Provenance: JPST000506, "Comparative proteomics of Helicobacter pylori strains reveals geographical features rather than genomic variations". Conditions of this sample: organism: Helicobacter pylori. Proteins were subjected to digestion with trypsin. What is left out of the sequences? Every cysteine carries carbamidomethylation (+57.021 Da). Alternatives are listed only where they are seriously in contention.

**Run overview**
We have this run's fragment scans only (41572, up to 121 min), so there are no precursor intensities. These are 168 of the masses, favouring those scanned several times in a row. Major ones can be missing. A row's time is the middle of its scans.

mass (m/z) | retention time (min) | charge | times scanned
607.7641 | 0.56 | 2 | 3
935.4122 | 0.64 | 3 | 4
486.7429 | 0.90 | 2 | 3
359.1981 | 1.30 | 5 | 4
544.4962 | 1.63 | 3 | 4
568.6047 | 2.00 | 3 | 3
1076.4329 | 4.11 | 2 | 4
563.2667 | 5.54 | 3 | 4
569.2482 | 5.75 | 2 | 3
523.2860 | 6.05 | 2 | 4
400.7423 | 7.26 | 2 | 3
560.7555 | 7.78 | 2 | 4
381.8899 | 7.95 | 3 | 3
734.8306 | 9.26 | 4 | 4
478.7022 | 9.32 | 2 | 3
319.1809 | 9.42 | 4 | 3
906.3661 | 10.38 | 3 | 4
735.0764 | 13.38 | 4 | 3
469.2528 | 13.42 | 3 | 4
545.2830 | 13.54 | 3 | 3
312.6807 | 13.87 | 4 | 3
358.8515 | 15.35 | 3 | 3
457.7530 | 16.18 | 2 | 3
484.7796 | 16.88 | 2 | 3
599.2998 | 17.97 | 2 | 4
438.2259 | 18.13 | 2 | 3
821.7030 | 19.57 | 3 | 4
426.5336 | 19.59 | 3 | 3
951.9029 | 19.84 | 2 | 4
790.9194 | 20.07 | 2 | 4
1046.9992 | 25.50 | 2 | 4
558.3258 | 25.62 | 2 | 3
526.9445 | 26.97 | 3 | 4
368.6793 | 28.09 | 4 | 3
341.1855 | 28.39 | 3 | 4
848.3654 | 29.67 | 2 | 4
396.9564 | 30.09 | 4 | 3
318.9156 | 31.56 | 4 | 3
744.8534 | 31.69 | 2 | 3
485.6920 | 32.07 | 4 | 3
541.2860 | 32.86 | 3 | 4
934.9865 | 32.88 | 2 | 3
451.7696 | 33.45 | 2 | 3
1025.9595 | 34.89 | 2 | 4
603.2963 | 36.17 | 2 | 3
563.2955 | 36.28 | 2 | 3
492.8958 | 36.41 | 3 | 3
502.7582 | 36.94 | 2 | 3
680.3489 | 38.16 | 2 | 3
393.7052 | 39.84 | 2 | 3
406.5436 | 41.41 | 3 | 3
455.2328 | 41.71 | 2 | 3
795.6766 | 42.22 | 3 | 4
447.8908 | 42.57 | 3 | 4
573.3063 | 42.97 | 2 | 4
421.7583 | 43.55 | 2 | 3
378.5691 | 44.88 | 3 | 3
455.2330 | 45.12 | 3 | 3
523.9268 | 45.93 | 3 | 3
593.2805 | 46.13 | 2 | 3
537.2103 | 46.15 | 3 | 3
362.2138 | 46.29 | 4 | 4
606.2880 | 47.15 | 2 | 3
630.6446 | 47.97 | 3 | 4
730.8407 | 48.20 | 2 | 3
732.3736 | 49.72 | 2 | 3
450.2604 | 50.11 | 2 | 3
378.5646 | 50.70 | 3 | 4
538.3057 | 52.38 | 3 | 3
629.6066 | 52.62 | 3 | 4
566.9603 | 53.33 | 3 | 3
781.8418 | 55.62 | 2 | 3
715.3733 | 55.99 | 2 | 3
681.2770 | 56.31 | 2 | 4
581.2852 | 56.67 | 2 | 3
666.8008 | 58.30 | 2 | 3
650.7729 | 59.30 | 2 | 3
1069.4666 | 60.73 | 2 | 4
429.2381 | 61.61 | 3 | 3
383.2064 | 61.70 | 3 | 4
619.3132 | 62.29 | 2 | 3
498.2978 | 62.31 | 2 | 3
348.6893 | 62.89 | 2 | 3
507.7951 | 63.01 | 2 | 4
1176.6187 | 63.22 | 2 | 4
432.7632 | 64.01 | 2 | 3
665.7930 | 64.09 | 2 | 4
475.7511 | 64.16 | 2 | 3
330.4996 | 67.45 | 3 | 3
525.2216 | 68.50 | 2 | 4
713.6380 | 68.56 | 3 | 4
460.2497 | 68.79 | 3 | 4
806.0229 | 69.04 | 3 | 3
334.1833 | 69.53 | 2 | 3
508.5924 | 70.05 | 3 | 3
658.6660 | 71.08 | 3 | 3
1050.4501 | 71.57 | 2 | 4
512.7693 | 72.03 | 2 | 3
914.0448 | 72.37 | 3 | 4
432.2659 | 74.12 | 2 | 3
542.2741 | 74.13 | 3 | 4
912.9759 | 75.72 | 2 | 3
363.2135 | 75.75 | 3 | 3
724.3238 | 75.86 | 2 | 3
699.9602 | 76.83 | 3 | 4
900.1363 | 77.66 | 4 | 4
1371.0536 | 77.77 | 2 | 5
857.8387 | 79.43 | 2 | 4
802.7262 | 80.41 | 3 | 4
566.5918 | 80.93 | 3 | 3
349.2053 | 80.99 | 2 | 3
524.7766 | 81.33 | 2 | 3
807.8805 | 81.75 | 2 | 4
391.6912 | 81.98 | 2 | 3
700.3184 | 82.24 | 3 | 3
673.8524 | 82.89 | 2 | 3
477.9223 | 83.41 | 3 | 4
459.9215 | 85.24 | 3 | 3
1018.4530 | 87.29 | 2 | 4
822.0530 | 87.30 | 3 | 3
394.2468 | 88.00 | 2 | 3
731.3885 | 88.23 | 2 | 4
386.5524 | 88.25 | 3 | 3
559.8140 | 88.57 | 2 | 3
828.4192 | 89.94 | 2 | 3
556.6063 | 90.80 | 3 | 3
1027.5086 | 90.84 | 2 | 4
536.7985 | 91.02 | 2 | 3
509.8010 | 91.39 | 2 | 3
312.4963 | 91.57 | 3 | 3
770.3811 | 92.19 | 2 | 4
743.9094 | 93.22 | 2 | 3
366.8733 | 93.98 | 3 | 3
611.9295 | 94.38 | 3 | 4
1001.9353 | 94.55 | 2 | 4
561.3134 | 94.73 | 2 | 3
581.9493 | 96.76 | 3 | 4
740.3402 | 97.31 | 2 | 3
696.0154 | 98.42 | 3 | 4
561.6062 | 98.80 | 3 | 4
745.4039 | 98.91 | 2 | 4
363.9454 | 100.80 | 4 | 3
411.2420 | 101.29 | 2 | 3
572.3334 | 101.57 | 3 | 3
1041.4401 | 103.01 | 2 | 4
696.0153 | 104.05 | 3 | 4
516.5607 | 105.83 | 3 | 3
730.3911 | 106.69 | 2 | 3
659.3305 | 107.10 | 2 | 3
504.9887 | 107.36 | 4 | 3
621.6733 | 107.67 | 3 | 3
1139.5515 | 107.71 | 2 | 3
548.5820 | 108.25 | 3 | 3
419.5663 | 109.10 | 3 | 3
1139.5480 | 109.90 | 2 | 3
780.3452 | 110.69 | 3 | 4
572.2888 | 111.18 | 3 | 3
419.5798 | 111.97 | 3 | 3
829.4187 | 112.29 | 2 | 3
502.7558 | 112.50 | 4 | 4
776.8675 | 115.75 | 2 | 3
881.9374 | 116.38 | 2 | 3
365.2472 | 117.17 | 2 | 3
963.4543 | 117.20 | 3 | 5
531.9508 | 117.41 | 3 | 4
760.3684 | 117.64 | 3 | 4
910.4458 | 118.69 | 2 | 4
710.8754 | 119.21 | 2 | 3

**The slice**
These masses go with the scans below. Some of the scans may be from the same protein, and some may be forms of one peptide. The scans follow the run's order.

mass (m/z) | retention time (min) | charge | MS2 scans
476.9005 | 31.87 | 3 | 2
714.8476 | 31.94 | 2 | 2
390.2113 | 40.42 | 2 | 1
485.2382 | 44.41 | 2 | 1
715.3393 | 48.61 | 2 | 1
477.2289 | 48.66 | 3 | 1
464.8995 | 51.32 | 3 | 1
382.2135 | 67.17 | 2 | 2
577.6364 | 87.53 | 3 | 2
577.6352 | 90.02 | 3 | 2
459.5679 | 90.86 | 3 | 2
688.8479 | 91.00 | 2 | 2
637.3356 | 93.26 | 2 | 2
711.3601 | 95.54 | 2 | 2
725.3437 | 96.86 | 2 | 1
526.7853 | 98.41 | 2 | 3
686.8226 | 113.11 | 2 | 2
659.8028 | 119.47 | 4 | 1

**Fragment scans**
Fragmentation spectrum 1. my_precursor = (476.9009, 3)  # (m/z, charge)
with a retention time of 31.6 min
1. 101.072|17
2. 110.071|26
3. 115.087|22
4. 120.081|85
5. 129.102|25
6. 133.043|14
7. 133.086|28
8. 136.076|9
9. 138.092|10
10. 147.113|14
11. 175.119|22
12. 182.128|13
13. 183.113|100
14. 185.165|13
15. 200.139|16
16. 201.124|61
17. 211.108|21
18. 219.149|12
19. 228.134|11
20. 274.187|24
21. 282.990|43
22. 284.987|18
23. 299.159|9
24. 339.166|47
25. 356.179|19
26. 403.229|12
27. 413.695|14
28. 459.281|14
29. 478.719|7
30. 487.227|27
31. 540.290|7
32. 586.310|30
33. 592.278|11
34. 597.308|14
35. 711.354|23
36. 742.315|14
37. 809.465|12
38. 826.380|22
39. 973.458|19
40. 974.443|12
Best hit: EVQVFDNGHEVR
ID confidence: secure
Lower-ranked matches: -
From: Outer membrane beta-barrel protein (HGK51_07025, A0ABD7CEH1)
Peak labels:
101.072  imm Q
110.071  imm H
120.081  imm F
175.119  y1
200.139  internal-VQ-CO
201.124  a2
211.108  b2-H2O
228.134  internal-VQ
274.187  y2
299.159  y5++
339.166  b3-H2O
356.179  y6++
403.229  y3
413.695  y7++
478.719  y8-NH3++
487.227  y8++
540.290  y4
592.278  y10-NH3++
597.308  y5
711.354  y6
826.380  y7
973.458  y8

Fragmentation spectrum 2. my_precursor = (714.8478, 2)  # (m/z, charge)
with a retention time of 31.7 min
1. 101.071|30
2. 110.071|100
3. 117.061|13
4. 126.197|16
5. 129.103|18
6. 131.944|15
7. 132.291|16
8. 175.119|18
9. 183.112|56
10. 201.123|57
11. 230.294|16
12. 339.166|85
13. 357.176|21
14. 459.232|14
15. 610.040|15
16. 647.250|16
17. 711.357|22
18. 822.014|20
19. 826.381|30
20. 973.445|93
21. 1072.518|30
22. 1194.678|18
The same neutral mass as scan 1, at another charge and at about the same time. Recurring here: scan 1's y1, y6, y7 and y8.
Best hit: EVQVFDNGHEVR
ID confidence: probable
Lower-ranked matches: -
From: Outer membrane beta-barrel protein (HGK51_07025, A0ABD7CEH1)
Peak labels:
101.071  imm Q
110.071  imm H
175.119  y1
201.123  a2
339.166  b3-H2O
357.176  b3
711.357  y6
826.381  y7
973.445  y8
1072.518  y9

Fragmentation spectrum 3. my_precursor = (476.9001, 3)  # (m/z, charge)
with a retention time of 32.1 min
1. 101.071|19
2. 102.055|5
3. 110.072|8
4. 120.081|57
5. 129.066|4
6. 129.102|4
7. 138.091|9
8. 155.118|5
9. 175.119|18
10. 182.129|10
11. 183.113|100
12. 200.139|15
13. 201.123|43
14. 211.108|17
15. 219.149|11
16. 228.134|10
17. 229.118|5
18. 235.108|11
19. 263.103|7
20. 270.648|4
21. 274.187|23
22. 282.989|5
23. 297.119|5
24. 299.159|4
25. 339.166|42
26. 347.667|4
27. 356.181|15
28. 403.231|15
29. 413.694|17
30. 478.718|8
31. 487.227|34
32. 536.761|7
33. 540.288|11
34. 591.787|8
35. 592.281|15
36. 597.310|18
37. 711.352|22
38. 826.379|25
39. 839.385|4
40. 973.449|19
Same precursor as scan 1. Shared peaks include that scan's y5, y5++, y6, y6++, y7, y7++, y8 and y8++.
Best hit: EVQVFDNGHEVR
ID confidence: secure
Lower-ranked matches: -
From: Outer membrane beta-barrel protein (HGK51_07025, A0ABD7CEH1)
Peak labels:
101.071  imm Q
102.055  a1
110.072  imm H
120.081  imm F
175.119  y1
200.139  internal-VQ-CO
201.123  a2
211.108  b2-H2O
228.134  internal-VQ
229.118  b2
235.108  internal-FD-CO
263.103  internal-FD
270.648  y4++
274.187  y2
299.159  y5++
339.166  b3-H2O
347.667  y6-NH3++
356.181  y6++
403.231  y3
413.694  y7++
478.718  y8-NH3++
487.227  y8++
536.761  y9++
540.288  y4
591.787  y10-H2O++
592.281  y10-NH3++
597.310  y5
711.352  y6
826.379  y7
973.449  y8

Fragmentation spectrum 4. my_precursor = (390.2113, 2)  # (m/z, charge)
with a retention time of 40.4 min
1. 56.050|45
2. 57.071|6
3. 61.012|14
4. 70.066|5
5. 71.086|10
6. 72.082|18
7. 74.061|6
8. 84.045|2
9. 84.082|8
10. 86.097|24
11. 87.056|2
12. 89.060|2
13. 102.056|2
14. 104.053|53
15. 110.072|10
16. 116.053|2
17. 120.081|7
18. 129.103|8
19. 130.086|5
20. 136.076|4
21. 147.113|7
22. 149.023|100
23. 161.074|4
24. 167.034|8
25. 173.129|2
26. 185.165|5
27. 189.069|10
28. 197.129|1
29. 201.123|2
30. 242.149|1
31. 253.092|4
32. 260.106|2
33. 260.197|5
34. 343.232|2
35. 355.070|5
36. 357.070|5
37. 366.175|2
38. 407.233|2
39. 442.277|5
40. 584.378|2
Best hit: MGALM[Oxidation]LK
ID confidence: secure
Lower-ranked matches: -
From: Phosphate acyltransferase (plsX, O24993)
Peak labels:
84.082  imm K-NH3
86.097  imm L/I
104.053  imm M
129.103  y1-H2O
130.086  y1-NH3
147.113  y1
161.074  a2
189.069  b2
242.149  internal-GAL
260.106  b3
260.197  y2
343.232  y3-CH4SO
407.233  y3
584.378  y6-CH4SO

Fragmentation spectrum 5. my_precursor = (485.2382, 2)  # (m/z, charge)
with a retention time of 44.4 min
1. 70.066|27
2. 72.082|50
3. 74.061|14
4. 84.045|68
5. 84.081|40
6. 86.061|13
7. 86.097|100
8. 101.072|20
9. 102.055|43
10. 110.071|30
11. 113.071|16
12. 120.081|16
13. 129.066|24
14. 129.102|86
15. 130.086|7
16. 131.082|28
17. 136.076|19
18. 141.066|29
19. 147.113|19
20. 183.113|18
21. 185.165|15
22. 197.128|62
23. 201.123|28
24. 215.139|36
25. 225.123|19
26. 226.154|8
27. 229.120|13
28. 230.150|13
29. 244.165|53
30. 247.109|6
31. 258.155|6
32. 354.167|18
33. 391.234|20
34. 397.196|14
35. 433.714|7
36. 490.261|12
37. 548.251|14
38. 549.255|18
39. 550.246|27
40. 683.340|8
Best hit: GTQYEFPK
ID confidence: probable
Lower-ranked matches: -
From: Sporulation protein (DD751_02865, A0A496H6B7)
Peak labels:
70.066  imm P
74.061  imm T
84.045  imm E-H2O
84.081  imm K-NH3
101.072  imm Q
102.055  imm E
120.081  imm F
129.102  y1-H2O
130.086  y1-NH3
131.082  a2
136.076  imm Y
141.066  b2-H2O
147.113  y1
226.154  y2-H2O
244.165  y2
391.234  y3
397.196  y6-H2O++
683.340  y5

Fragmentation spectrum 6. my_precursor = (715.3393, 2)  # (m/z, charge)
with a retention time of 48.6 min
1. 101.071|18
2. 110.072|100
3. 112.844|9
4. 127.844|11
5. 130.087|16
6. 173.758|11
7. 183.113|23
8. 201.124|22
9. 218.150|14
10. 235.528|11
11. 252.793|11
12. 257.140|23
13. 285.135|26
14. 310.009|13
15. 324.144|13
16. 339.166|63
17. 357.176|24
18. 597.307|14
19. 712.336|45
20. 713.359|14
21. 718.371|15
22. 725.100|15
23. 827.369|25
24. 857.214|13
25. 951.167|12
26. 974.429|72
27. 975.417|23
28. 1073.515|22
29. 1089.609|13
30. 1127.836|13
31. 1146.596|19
Compared with scan 2, this peptide measures about 0.98 Da heavier. The peaks in common include scan 2's b3. Shifted by that mass: scan 2's y6 to 712.336, y7 to 827.369, y8 to 974.429, y9 to 1073.515.
Best hit: EVQVFDN[Deamidated]GHEVR
ID confidence: probable
Lower-ranked matches: -
From: Outer membrane beta-barrel protein (HGK51_07025, A0ABD7CEH1)
Peak labels:
101.071  imm Q
110.072  imm H
201.124  a2
339.166  b3-H2O
357.176  b3
597.307  y5
712.336  y6
827.369  y7
974.429  y8
1073.515  y9

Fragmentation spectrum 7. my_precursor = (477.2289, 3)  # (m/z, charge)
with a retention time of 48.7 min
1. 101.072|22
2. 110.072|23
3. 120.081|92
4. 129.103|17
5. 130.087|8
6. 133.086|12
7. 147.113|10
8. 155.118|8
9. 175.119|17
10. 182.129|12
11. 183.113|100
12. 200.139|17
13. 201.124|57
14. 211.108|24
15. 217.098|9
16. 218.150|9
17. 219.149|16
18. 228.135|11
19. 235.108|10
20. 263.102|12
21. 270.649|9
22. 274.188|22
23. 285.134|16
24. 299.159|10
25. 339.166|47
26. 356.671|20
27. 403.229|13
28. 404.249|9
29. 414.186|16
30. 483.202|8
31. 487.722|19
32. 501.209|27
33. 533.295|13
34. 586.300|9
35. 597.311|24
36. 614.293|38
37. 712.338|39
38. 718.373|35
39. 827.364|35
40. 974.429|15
Same neutral mass as scan 6, in a different charge state and at about the same time. Shared peaks include that scan's y5, y6, y7 and y8.
Best hit: EVQVFDN[Deamidated]GHEVR
ID confidence: secure
Lower-ranked matches: -
From: Outer membrane beta-barrel protein (HGK51_07025, A0ABD7CEH1)
Peak labels:
101.072  imm Q
110.072  imm H
120.081  imm F
175.119  y1
200.139  internal-VQ-CO
201.124  a2
211.108  b2-H2O
228.135  internal-VQ
235.108  internal-FD-CO
263.102  internal-FD
270.649  y4++
274.188  y2
299.159  y5++
339.166  b3-H2O
356.671  y6++
403.229  y3
414.186  y7++
487.722  y8++
597.311  y5
712.338  y6
827.364  y7
974.429  y8

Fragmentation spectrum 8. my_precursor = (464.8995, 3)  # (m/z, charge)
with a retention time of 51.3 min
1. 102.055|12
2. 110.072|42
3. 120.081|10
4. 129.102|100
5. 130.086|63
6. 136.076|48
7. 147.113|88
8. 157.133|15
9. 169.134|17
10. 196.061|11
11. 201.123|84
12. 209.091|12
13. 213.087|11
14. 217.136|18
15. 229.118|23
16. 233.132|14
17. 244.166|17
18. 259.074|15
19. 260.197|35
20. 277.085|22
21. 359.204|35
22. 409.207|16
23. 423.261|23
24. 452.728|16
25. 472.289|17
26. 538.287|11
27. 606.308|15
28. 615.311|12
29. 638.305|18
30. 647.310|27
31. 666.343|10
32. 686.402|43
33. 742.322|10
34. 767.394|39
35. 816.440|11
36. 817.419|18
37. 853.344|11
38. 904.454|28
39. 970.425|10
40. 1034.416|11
Best hit: VEM[Oxidation]IHTQDYIK
ID confidence: secure
Lower-ranked matches: -
From: Phosphate acyltransferase (plsX, O24993)
Peak labels:
102.055  imm E
110.072  imm H
129.102  y1-H2O
130.086  y1-NH3
136.076  imm Y
147.113  y1
201.123  a2
229.118  b2
259.074  internal-EM[Oxidation]-H2O
260.197  y2
277.085  internal-EM[Oxidation]
423.261  y3
452.728  y7++
538.287  y4
615.311  y10-CH4SO++
638.305  y10-H2O++
647.310  y10++
666.343  y5
767.394  y6
904.454  y7
970.425  b8

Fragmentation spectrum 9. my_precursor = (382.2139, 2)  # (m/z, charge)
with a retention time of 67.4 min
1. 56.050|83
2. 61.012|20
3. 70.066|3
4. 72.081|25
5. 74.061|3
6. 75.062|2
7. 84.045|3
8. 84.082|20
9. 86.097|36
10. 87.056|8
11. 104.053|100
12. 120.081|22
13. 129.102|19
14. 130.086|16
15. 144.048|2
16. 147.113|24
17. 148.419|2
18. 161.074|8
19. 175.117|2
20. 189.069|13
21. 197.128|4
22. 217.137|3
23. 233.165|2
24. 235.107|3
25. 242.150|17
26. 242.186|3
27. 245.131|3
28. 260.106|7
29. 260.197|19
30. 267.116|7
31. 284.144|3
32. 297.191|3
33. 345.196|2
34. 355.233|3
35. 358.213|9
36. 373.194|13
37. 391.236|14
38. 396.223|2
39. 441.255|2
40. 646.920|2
Compared with scan 4, this peptide measures about 15.99 Da lighter. Recurring here: that scan's b2, b3, y1 and y2. Moved by the same mass: scan 4's y3 to 391.236.
Best hit: MGALMLK
ID confidence: secure
Lower-ranked matches: -
From: Phosphate acyltransferase (plsX, O24993)
Peak labels:
84.082  imm K-NH3
86.097  imm L/I
104.053  imm M
129.102  y1-H2O
130.086  y1-NH3
147.113  y1
161.074  a2
189.069  b2
217.137  internal-LM-CO
242.150  internal-GAL
242.186  y2-H2O
245.131  internal-LM
260.106  b3
260.197  y2
345.196  a4
358.213  internal-LML
373.194  b4
391.236  y3

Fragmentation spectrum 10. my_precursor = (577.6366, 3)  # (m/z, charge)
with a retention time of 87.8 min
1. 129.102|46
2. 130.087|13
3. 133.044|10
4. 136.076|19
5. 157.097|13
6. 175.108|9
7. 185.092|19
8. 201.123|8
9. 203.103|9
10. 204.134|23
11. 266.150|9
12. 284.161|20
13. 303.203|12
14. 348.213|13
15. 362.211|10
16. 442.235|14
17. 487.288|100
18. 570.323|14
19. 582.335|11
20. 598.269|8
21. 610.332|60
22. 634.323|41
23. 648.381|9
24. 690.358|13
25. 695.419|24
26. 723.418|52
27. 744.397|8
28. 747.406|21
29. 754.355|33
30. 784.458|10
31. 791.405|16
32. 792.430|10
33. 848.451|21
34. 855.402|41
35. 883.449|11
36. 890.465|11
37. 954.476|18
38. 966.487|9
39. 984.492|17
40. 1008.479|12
Best hit: GVERPAICTLM[Oxidation]PSVGK
ID confidence: secure
Lower-ranked matches: -
From: Phosphate acyltransferase (plsX, O24993)
Peak labels:
129.102  a2
130.087  y1-NH3
133.044  imm C(cam)
157.097  b2
185.092  internal-PS
204.134  y2
266.150  internal-PSV-H2O
284.161  internal-PSV
303.203  y3
362.211  b7++
487.288  y5
570.323  y6-CH4SO
582.335  a6
610.332  b6
634.323  y6
695.419  a7
723.418  b7
747.406  y7
784.458  y8-CH4SO
848.451  y8
883.449  b8
966.487  b9-H2O
984.492  b9
1008.479  y9

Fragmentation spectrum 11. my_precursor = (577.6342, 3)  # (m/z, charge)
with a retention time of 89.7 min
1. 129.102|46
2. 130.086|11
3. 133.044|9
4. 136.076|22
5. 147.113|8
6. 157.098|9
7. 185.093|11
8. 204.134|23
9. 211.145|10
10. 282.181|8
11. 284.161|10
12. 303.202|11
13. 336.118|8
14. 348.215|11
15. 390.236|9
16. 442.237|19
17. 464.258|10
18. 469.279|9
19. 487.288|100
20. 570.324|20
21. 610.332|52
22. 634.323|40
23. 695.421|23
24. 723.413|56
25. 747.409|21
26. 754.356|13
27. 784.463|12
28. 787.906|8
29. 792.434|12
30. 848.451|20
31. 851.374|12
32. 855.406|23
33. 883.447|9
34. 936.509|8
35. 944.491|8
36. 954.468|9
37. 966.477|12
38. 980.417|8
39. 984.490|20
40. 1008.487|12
The same precursor as scan 10, but 2 min later. Recurring here: scan 10's b9, y2, y3, y5, y6, y7, y8 and y9.
Best hit: GVERPAICTLM[Oxidation]PSVGK
ID confidence: secure
Lower-ranked matches: -
From: Phosphate acyltransferase (plsX, O24993)
Peak labels:
129.102  a2
130.086  y1-NH3
133.044  imm C(cam)
147.113  y1
157.098  b2
185.093  internal-PS
204.134  y2
282.181  internal-PAI
284.161  internal-PSV
303.202  y3
390.236  y4
442.237  b4
469.279  y5-H2O
487.288  y5
570.324  y6-CH4SO
610.332  b6
634.323  y6
695.421  a7
723.413  b7
747.409  y7
784.463  y8-CH4SO
787.906  y14++
848.451  y8
883.447  b8
944.491  y9-CH4SO
966.477  b9-H2O
984.490  b9
1008.487  y9

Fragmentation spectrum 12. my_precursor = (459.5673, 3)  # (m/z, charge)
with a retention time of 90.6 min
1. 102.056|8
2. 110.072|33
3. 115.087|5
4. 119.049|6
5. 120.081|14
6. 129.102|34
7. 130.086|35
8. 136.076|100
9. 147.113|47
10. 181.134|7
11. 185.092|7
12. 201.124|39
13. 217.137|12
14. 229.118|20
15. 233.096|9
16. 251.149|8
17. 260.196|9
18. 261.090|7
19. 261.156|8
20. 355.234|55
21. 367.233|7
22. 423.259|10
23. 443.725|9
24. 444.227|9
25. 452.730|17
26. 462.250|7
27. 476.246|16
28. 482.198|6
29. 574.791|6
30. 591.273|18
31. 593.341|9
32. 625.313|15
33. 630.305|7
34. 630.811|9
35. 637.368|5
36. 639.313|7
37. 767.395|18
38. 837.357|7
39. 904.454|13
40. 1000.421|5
Compared with scan 8, the neutral mass is about 16.00 Da lighter. Shared peaks include that scan's b2, y1, y2, y3, y6, y7 and y7++. Moved by the same mass, divided by the ion's charge: scan 8's y10++ to 639.313.
Best hit: VEMIHTQDYIK
ID confidence: secure
Lower-ranked matches: -
From: Phosphate acyltransferase (plsX, O24993)
Peak labels:
102.056  imm E
110.072  imm H
129.102  y1-H2O
130.086  y1-NH3
136.076  imm Y
147.113  y1
201.124  a2
229.118  b2
233.096  internal-EM-CO
251.149  internal-IH
260.196  y2
261.090  internal-EM
423.259  y3
443.725  y7-H2O++
444.227  y7-H2O++ iso1
452.730  y7++
482.198  internal-HTQD
574.791  y9++
630.305  y10-H2O++
630.811  y10-H2O++ iso1
639.313  y10++
767.395  y6
904.454  y7
Probably mixed in: KWFYYDSQNK (3+, m/z 460.22): y2 261.156, b3 462.250, y4 476.246, y5 591.273, b4 625.313

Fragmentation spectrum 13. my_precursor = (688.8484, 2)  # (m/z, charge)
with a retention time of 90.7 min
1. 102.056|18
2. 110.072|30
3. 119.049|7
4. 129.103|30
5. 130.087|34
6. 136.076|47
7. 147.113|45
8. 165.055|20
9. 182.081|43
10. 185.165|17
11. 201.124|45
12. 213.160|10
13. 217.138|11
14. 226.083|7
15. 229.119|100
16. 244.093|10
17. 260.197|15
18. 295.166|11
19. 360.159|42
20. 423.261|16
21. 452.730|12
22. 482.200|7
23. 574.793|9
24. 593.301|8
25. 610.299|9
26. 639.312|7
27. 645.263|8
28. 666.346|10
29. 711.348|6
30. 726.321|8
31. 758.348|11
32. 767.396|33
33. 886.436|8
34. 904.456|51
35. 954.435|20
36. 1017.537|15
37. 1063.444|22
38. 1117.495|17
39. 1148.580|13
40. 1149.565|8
Same neutral mass as scan 12, at another charge and at about the same time. The peaks in common include that scan's y1, y2, y3, y6, y7, y7++, y9++ and y10++.
Best hit: VEMIHTQDYIK
ID confidence: secure
Lower-ranked matches: -
From: Phosphate acyltransferase (plsX, O24993)
Peak labels:
102.056  imm E
110.072  imm H
129.103  y1-H2O
130.087  y1-NH3
136.076  imm Y
147.113  y1
201.124  a2
229.119  b2
244.093  internal-QD
260.197  y2
360.159  b3
423.261  y3
452.730  y7++
482.200  internal-HTQD
574.793  y9++
610.299  b5
639.312  y10++
666.346  y5
711.348  b6
767.396  y6
886.436  y7-H2O
904.456  y7
954.435  b8
1017.537  y8
1117.495  b9
1148.580  y9

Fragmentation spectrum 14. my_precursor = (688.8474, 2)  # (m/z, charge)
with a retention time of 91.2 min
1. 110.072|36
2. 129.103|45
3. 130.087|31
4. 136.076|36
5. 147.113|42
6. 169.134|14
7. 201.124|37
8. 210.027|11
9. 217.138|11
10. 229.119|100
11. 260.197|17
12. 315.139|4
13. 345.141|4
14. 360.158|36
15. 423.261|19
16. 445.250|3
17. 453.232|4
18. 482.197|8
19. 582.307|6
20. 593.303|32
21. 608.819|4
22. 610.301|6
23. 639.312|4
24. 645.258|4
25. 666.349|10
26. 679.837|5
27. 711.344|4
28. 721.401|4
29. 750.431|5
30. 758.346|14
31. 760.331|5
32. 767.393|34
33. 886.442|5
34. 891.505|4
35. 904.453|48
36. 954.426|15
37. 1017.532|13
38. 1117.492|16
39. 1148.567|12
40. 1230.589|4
The same neutral mass as scan 12, at another charge. Recurring here: scan 12's b2, y1, y2, y3, y6, y7 and y10++.
Best hit: VEMIHTQDYIK
ID confidence: secure
Lower-ranked matches: -
From: Phosphate acyltransferase (plsX, O24993)
Peak labels:
110.072  imm H
129.103  y1-H2O
130.087  y1-NH3
136.076  imm Y
147.113  y1
201.124  a2
229.119  b2
260.197  y2
345.141  internal-TQD
360.158  b3
423.261  y3
482.197  internal-HTQD
582.307  a5
610.301  b5
639.312  y10++
666.349  y5
679.837  p-H2O++
711.344  b6
767.393  y6
886.442  y7-H2O
904.453  y7
954.426  b8
1017.532  y8
1117.492  b9
1148.567  y9
1230.589  b10

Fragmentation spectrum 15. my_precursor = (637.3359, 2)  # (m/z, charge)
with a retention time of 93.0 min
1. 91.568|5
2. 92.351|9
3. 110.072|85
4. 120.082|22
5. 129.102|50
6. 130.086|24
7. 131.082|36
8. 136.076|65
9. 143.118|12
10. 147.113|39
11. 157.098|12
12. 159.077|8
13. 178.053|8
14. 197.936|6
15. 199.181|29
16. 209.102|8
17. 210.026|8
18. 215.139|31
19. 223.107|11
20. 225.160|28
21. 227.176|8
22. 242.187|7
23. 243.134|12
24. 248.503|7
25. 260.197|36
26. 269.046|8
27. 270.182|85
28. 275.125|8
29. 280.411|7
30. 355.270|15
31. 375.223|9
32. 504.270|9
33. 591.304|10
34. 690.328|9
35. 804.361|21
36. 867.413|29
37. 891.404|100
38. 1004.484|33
Best hit: VGLLSNGEEDIK
ID confidence: secure
Lower-ranked matches: -
From: Phosphate acyltransferase (plsX, O24993)
Peak labels:
129.102  a2
130.086  y1-NH3
147.113  y1
157.098  b2
199.181  internal-LL-CO
227.176  internal-LL
242.187  a3
260.197  y2
270.182  b3
375.223  y3
504.270  y4
690.328  y6
804.361  y7
891.404  y8
1004.484  y9

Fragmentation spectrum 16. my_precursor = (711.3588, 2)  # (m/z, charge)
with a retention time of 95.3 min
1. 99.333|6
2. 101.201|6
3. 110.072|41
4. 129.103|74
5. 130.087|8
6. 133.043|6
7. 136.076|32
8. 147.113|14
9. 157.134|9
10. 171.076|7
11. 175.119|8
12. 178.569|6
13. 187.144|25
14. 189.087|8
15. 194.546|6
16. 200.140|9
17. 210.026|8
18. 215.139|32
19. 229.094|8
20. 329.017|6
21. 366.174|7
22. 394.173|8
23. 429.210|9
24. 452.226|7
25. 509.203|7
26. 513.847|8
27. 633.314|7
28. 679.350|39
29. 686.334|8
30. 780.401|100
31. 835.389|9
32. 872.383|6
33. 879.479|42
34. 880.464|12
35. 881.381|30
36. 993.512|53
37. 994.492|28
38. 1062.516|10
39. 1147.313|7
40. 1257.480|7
Best hit: GSGNLNVTGGLNYR
ID confidence: probable
Lower-ranked matches: -
From: Outer membrane beta-barrel protein (HGK51_07025, A0ABD7CEH1)
Peak labels:
136.076  imm Y
175.119  y1
429.210  b5
452.226  y3
679.350  y6
780.401  y7
993.512  y9

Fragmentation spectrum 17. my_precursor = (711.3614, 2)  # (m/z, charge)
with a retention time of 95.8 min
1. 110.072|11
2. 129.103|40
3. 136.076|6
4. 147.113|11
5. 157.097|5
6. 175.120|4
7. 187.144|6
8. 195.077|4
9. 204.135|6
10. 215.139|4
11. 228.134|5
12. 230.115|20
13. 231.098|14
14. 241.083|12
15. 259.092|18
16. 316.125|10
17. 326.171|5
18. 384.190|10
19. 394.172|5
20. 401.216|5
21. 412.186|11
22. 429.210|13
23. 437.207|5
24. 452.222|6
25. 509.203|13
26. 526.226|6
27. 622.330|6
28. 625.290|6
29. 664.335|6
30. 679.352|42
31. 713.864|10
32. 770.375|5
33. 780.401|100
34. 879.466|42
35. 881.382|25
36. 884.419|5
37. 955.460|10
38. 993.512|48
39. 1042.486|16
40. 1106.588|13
Same precursor as scan 16. Recurring here: that scan's b5, y1, y3, y6, y7 and y9.
Best hit: GSGNLNVTGGLNYR
ID confidence: secure
Lower-ranked matches: -
From: Outer membrane beta-barrel protein (HGK51_07025, A0ABD7CEH1)
Peak labels:
136.076  imm Y
175.120  y1
228.134  internal-NL
316.125  b4
401.216  a5
412.186  b5-NH3
429.210  b5
452.222  y3
526.226  b6-NH3
622.330  y5
625.290  b7-NH3
679.352  y6
780.401  y7
879.466  y8
993.512  y9
1106.588  y10

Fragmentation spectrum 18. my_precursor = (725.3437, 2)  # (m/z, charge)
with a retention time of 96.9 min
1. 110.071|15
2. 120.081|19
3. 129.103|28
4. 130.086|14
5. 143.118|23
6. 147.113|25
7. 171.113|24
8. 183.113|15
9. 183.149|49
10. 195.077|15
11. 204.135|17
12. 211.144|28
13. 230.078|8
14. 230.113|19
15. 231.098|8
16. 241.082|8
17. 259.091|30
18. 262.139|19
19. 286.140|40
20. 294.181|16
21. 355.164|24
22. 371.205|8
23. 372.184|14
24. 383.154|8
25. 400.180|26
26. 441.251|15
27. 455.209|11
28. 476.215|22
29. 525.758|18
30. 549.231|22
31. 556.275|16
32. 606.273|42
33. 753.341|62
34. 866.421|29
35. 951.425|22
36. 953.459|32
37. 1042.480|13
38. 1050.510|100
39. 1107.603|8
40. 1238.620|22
Best hit: LGDNPSLFSQEDK
ID confidence: secure
Lower-ranked matches: -
From: Neuraminyllactose-binding hemagglutinin family protein (HGK51_01870, A0ABD7CBA7)
Peak labels:
120.081  imm F
129.103  y1-H2O
130.086  y1-NH3
143.118  a2
147.113  y1
171.113  b2
230.078  internal-DN
262.139  y2
286.140  b3
372.184  a4
383.154  b4-NH3
400.180  b4
525.758  y9++
606.273  y5
753.341  y6
866.421  y7
953.459  y8
1042.480  b10-NH3
1050.510  y9

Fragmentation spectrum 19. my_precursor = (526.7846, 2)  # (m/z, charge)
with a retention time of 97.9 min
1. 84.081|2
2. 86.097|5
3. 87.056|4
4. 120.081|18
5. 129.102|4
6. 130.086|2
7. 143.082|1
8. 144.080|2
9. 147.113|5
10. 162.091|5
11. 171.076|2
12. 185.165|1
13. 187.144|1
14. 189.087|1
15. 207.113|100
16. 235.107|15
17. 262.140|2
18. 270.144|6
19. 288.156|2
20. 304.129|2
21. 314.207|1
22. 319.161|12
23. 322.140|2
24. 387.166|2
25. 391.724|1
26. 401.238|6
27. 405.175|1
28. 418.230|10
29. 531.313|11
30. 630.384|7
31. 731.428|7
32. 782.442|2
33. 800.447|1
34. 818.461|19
Best hit: SFSTVLVGDK
ID confidence: secure
Lower-ranked matches: -
From: Phosphate acyltransferase (plsX, O24993)
Peak labels:
84.081  imm K-NH3
86.097  imm L/I
120.081  imm F
129.102  y1-H2O
130.086  y1-NH3
147.113  y1
171.076  internal-ST-H2O
189.087  internal-ST
207.113  a2
235.107  b2
262.140  y2
270.144  internal-STV-H2O
288.156  internal-STV
304.129  b3-H2O
314.207  internal-TVL
319.161  y3
322.140  b3
401.238  internal-STVL
405.175  b4-H2O
418.230  y4
531.313  y5
630.384  y6
731.428  y7
800.447  y8-H2O
818.461  y8

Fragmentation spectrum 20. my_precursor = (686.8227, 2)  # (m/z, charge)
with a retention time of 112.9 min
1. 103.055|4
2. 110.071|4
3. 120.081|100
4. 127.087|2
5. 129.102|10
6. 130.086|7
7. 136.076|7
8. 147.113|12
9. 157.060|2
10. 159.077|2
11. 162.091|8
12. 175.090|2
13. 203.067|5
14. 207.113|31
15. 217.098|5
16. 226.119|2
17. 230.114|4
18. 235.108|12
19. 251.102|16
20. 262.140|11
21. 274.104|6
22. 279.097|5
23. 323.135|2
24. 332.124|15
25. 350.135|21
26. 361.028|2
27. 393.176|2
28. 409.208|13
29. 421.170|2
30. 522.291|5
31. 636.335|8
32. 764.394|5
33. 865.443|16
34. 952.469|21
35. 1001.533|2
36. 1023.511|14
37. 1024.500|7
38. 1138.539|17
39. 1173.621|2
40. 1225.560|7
Best hit: FSDASTQNLFDK
ID confidence: secure
Lower-ranked matches: -
From: Outer membrane beta-barrel protein (HGK51_07025, A0ABD7CEH1)
Peak labels:
120.081  imm F
129.102  y1-H2O
130.086  y1-NH3
147.113  y1
159.077  internal-AS
203.067  internal-SD
207.113  a2
217.098  b2-H2O
230.114  internal-TQ
235.108  b2
262.140  y2
274.104  internal-SDA
332.124  b3-H2O
350.135  b3
393.176  a4
409.208  y3
421.170  b4
522.291  y4
636.335  y5
764.394  y6
865.443  y7
952.469  y8
1023.511  y9
1138.539  y10
1225.560  y11

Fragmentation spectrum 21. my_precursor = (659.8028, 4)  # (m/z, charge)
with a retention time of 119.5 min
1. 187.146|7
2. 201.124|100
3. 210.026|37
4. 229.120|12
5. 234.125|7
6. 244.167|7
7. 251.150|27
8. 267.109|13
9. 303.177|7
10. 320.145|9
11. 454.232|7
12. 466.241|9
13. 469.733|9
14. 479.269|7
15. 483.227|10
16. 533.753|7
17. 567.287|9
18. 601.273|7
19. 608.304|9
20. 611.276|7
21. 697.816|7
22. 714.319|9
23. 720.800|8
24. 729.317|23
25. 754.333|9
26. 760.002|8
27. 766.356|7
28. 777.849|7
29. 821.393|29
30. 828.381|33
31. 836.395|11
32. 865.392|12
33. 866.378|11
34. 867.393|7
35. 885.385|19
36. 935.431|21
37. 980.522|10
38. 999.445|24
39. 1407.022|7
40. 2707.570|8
Best hit: DIIHEYGHTLGYTHNGNM[Oxidation]TYQR
ID confidence: secure
Lower-ranked matches: -
From: Outer membrane beta-barrel protein (HGK51_07025, A0ABD7CEH1)
Peak labels:
201.124  a2
229.120  b2
251.150  internal-IH
267.109  internal-HE
303.177  y2
466.241  y3
479.269  b4
483.227  b8++
533.753  b9++
567.287  y4
608.304  b5
714.319  y5
720.800  y12-NH3++
729.317  y12++
821.393  y7-CH4SO
828.381  b7
836.395  y14++
867.393  y7-H2O
885.385  y7
935.431  y8-CH4SO
999.445  y8

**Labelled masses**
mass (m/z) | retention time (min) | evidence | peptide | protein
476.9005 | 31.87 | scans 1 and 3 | EVQVFDNGHEVR | Outer membrane beta-barrel protein (A0ABD7CEH1)
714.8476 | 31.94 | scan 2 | EVQVFDNGHEVR | Outer membrane beta-barrel protein (A0ABD7CEH1)
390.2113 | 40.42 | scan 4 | MGALM[Oxidation]LK | plsX
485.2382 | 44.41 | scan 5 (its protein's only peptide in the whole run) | GTQYEFPK | Sporulation protein (A0A496H6B7) (rests on one peptide)
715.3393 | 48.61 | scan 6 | EVQVFDN[Deamidated]GHEVR | Outer membrane beta-barrel protein (A0ABD7CEH1)
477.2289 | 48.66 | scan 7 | EVQVFDN[Deamidated]GHEVR | Outer membrane beta-barrel protein (A0ABD7CEH1)
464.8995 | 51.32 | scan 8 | VEM[Oxidation]IHTQDYIK | plsX
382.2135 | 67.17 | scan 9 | MGALMLK | plsX
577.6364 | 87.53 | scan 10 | GVERPAICTLM[Oxidation]PSVGK | plsX
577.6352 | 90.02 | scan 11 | GVERPAICTLM[Oxidation]PSVGK | plsX
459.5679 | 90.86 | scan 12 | VEMIHTQDYIK | plsX
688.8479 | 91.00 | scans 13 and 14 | VEMIHTQDYIK | plsX
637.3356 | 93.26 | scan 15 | VGLLSNGEEDIK | plsX
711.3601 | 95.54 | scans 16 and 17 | GSGNLNVTGGLNYR | Outer membrane beta-barrel protein (A0ABD7CEH1)
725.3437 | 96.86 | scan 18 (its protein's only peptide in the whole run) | LGDNPSLFSQEDK | Neuraminyllactose-binding hemagglutinin family protein (A0ABD7CBA7) (rests on one peptide)
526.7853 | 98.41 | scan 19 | SFSTVLVGDK | plsX
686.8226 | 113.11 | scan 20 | FSDASTQNLFDK | Outer membrane beta-barrel protein (A0ABD7CEH1)
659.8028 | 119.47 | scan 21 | DIIHEYGHTLGYTHNGNM[Oxidation]TYQR | Outer membrane beta-barrel protein (A0ABD7CEH1)

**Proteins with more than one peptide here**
- Scans 1, 2, 3, 6, 7, 16, 17, 20 and 21: 4 peptides of Outer membrane beta-barrel protein (HGK51_07025, A0ABD7CEH1). These scans cover residues 195-206, 413-434, 460-471 and 680-693 of its 744 residues.
- Scans 4, 8, 9, 10, 11, 12, 13, 14, 15 and 19: 5 peptides of Phosphate acyltransferase (plsX, O24993). These scans cover residues 29-38, 53-63, 115-130, 171-182 and 254-260 of its 337 residues.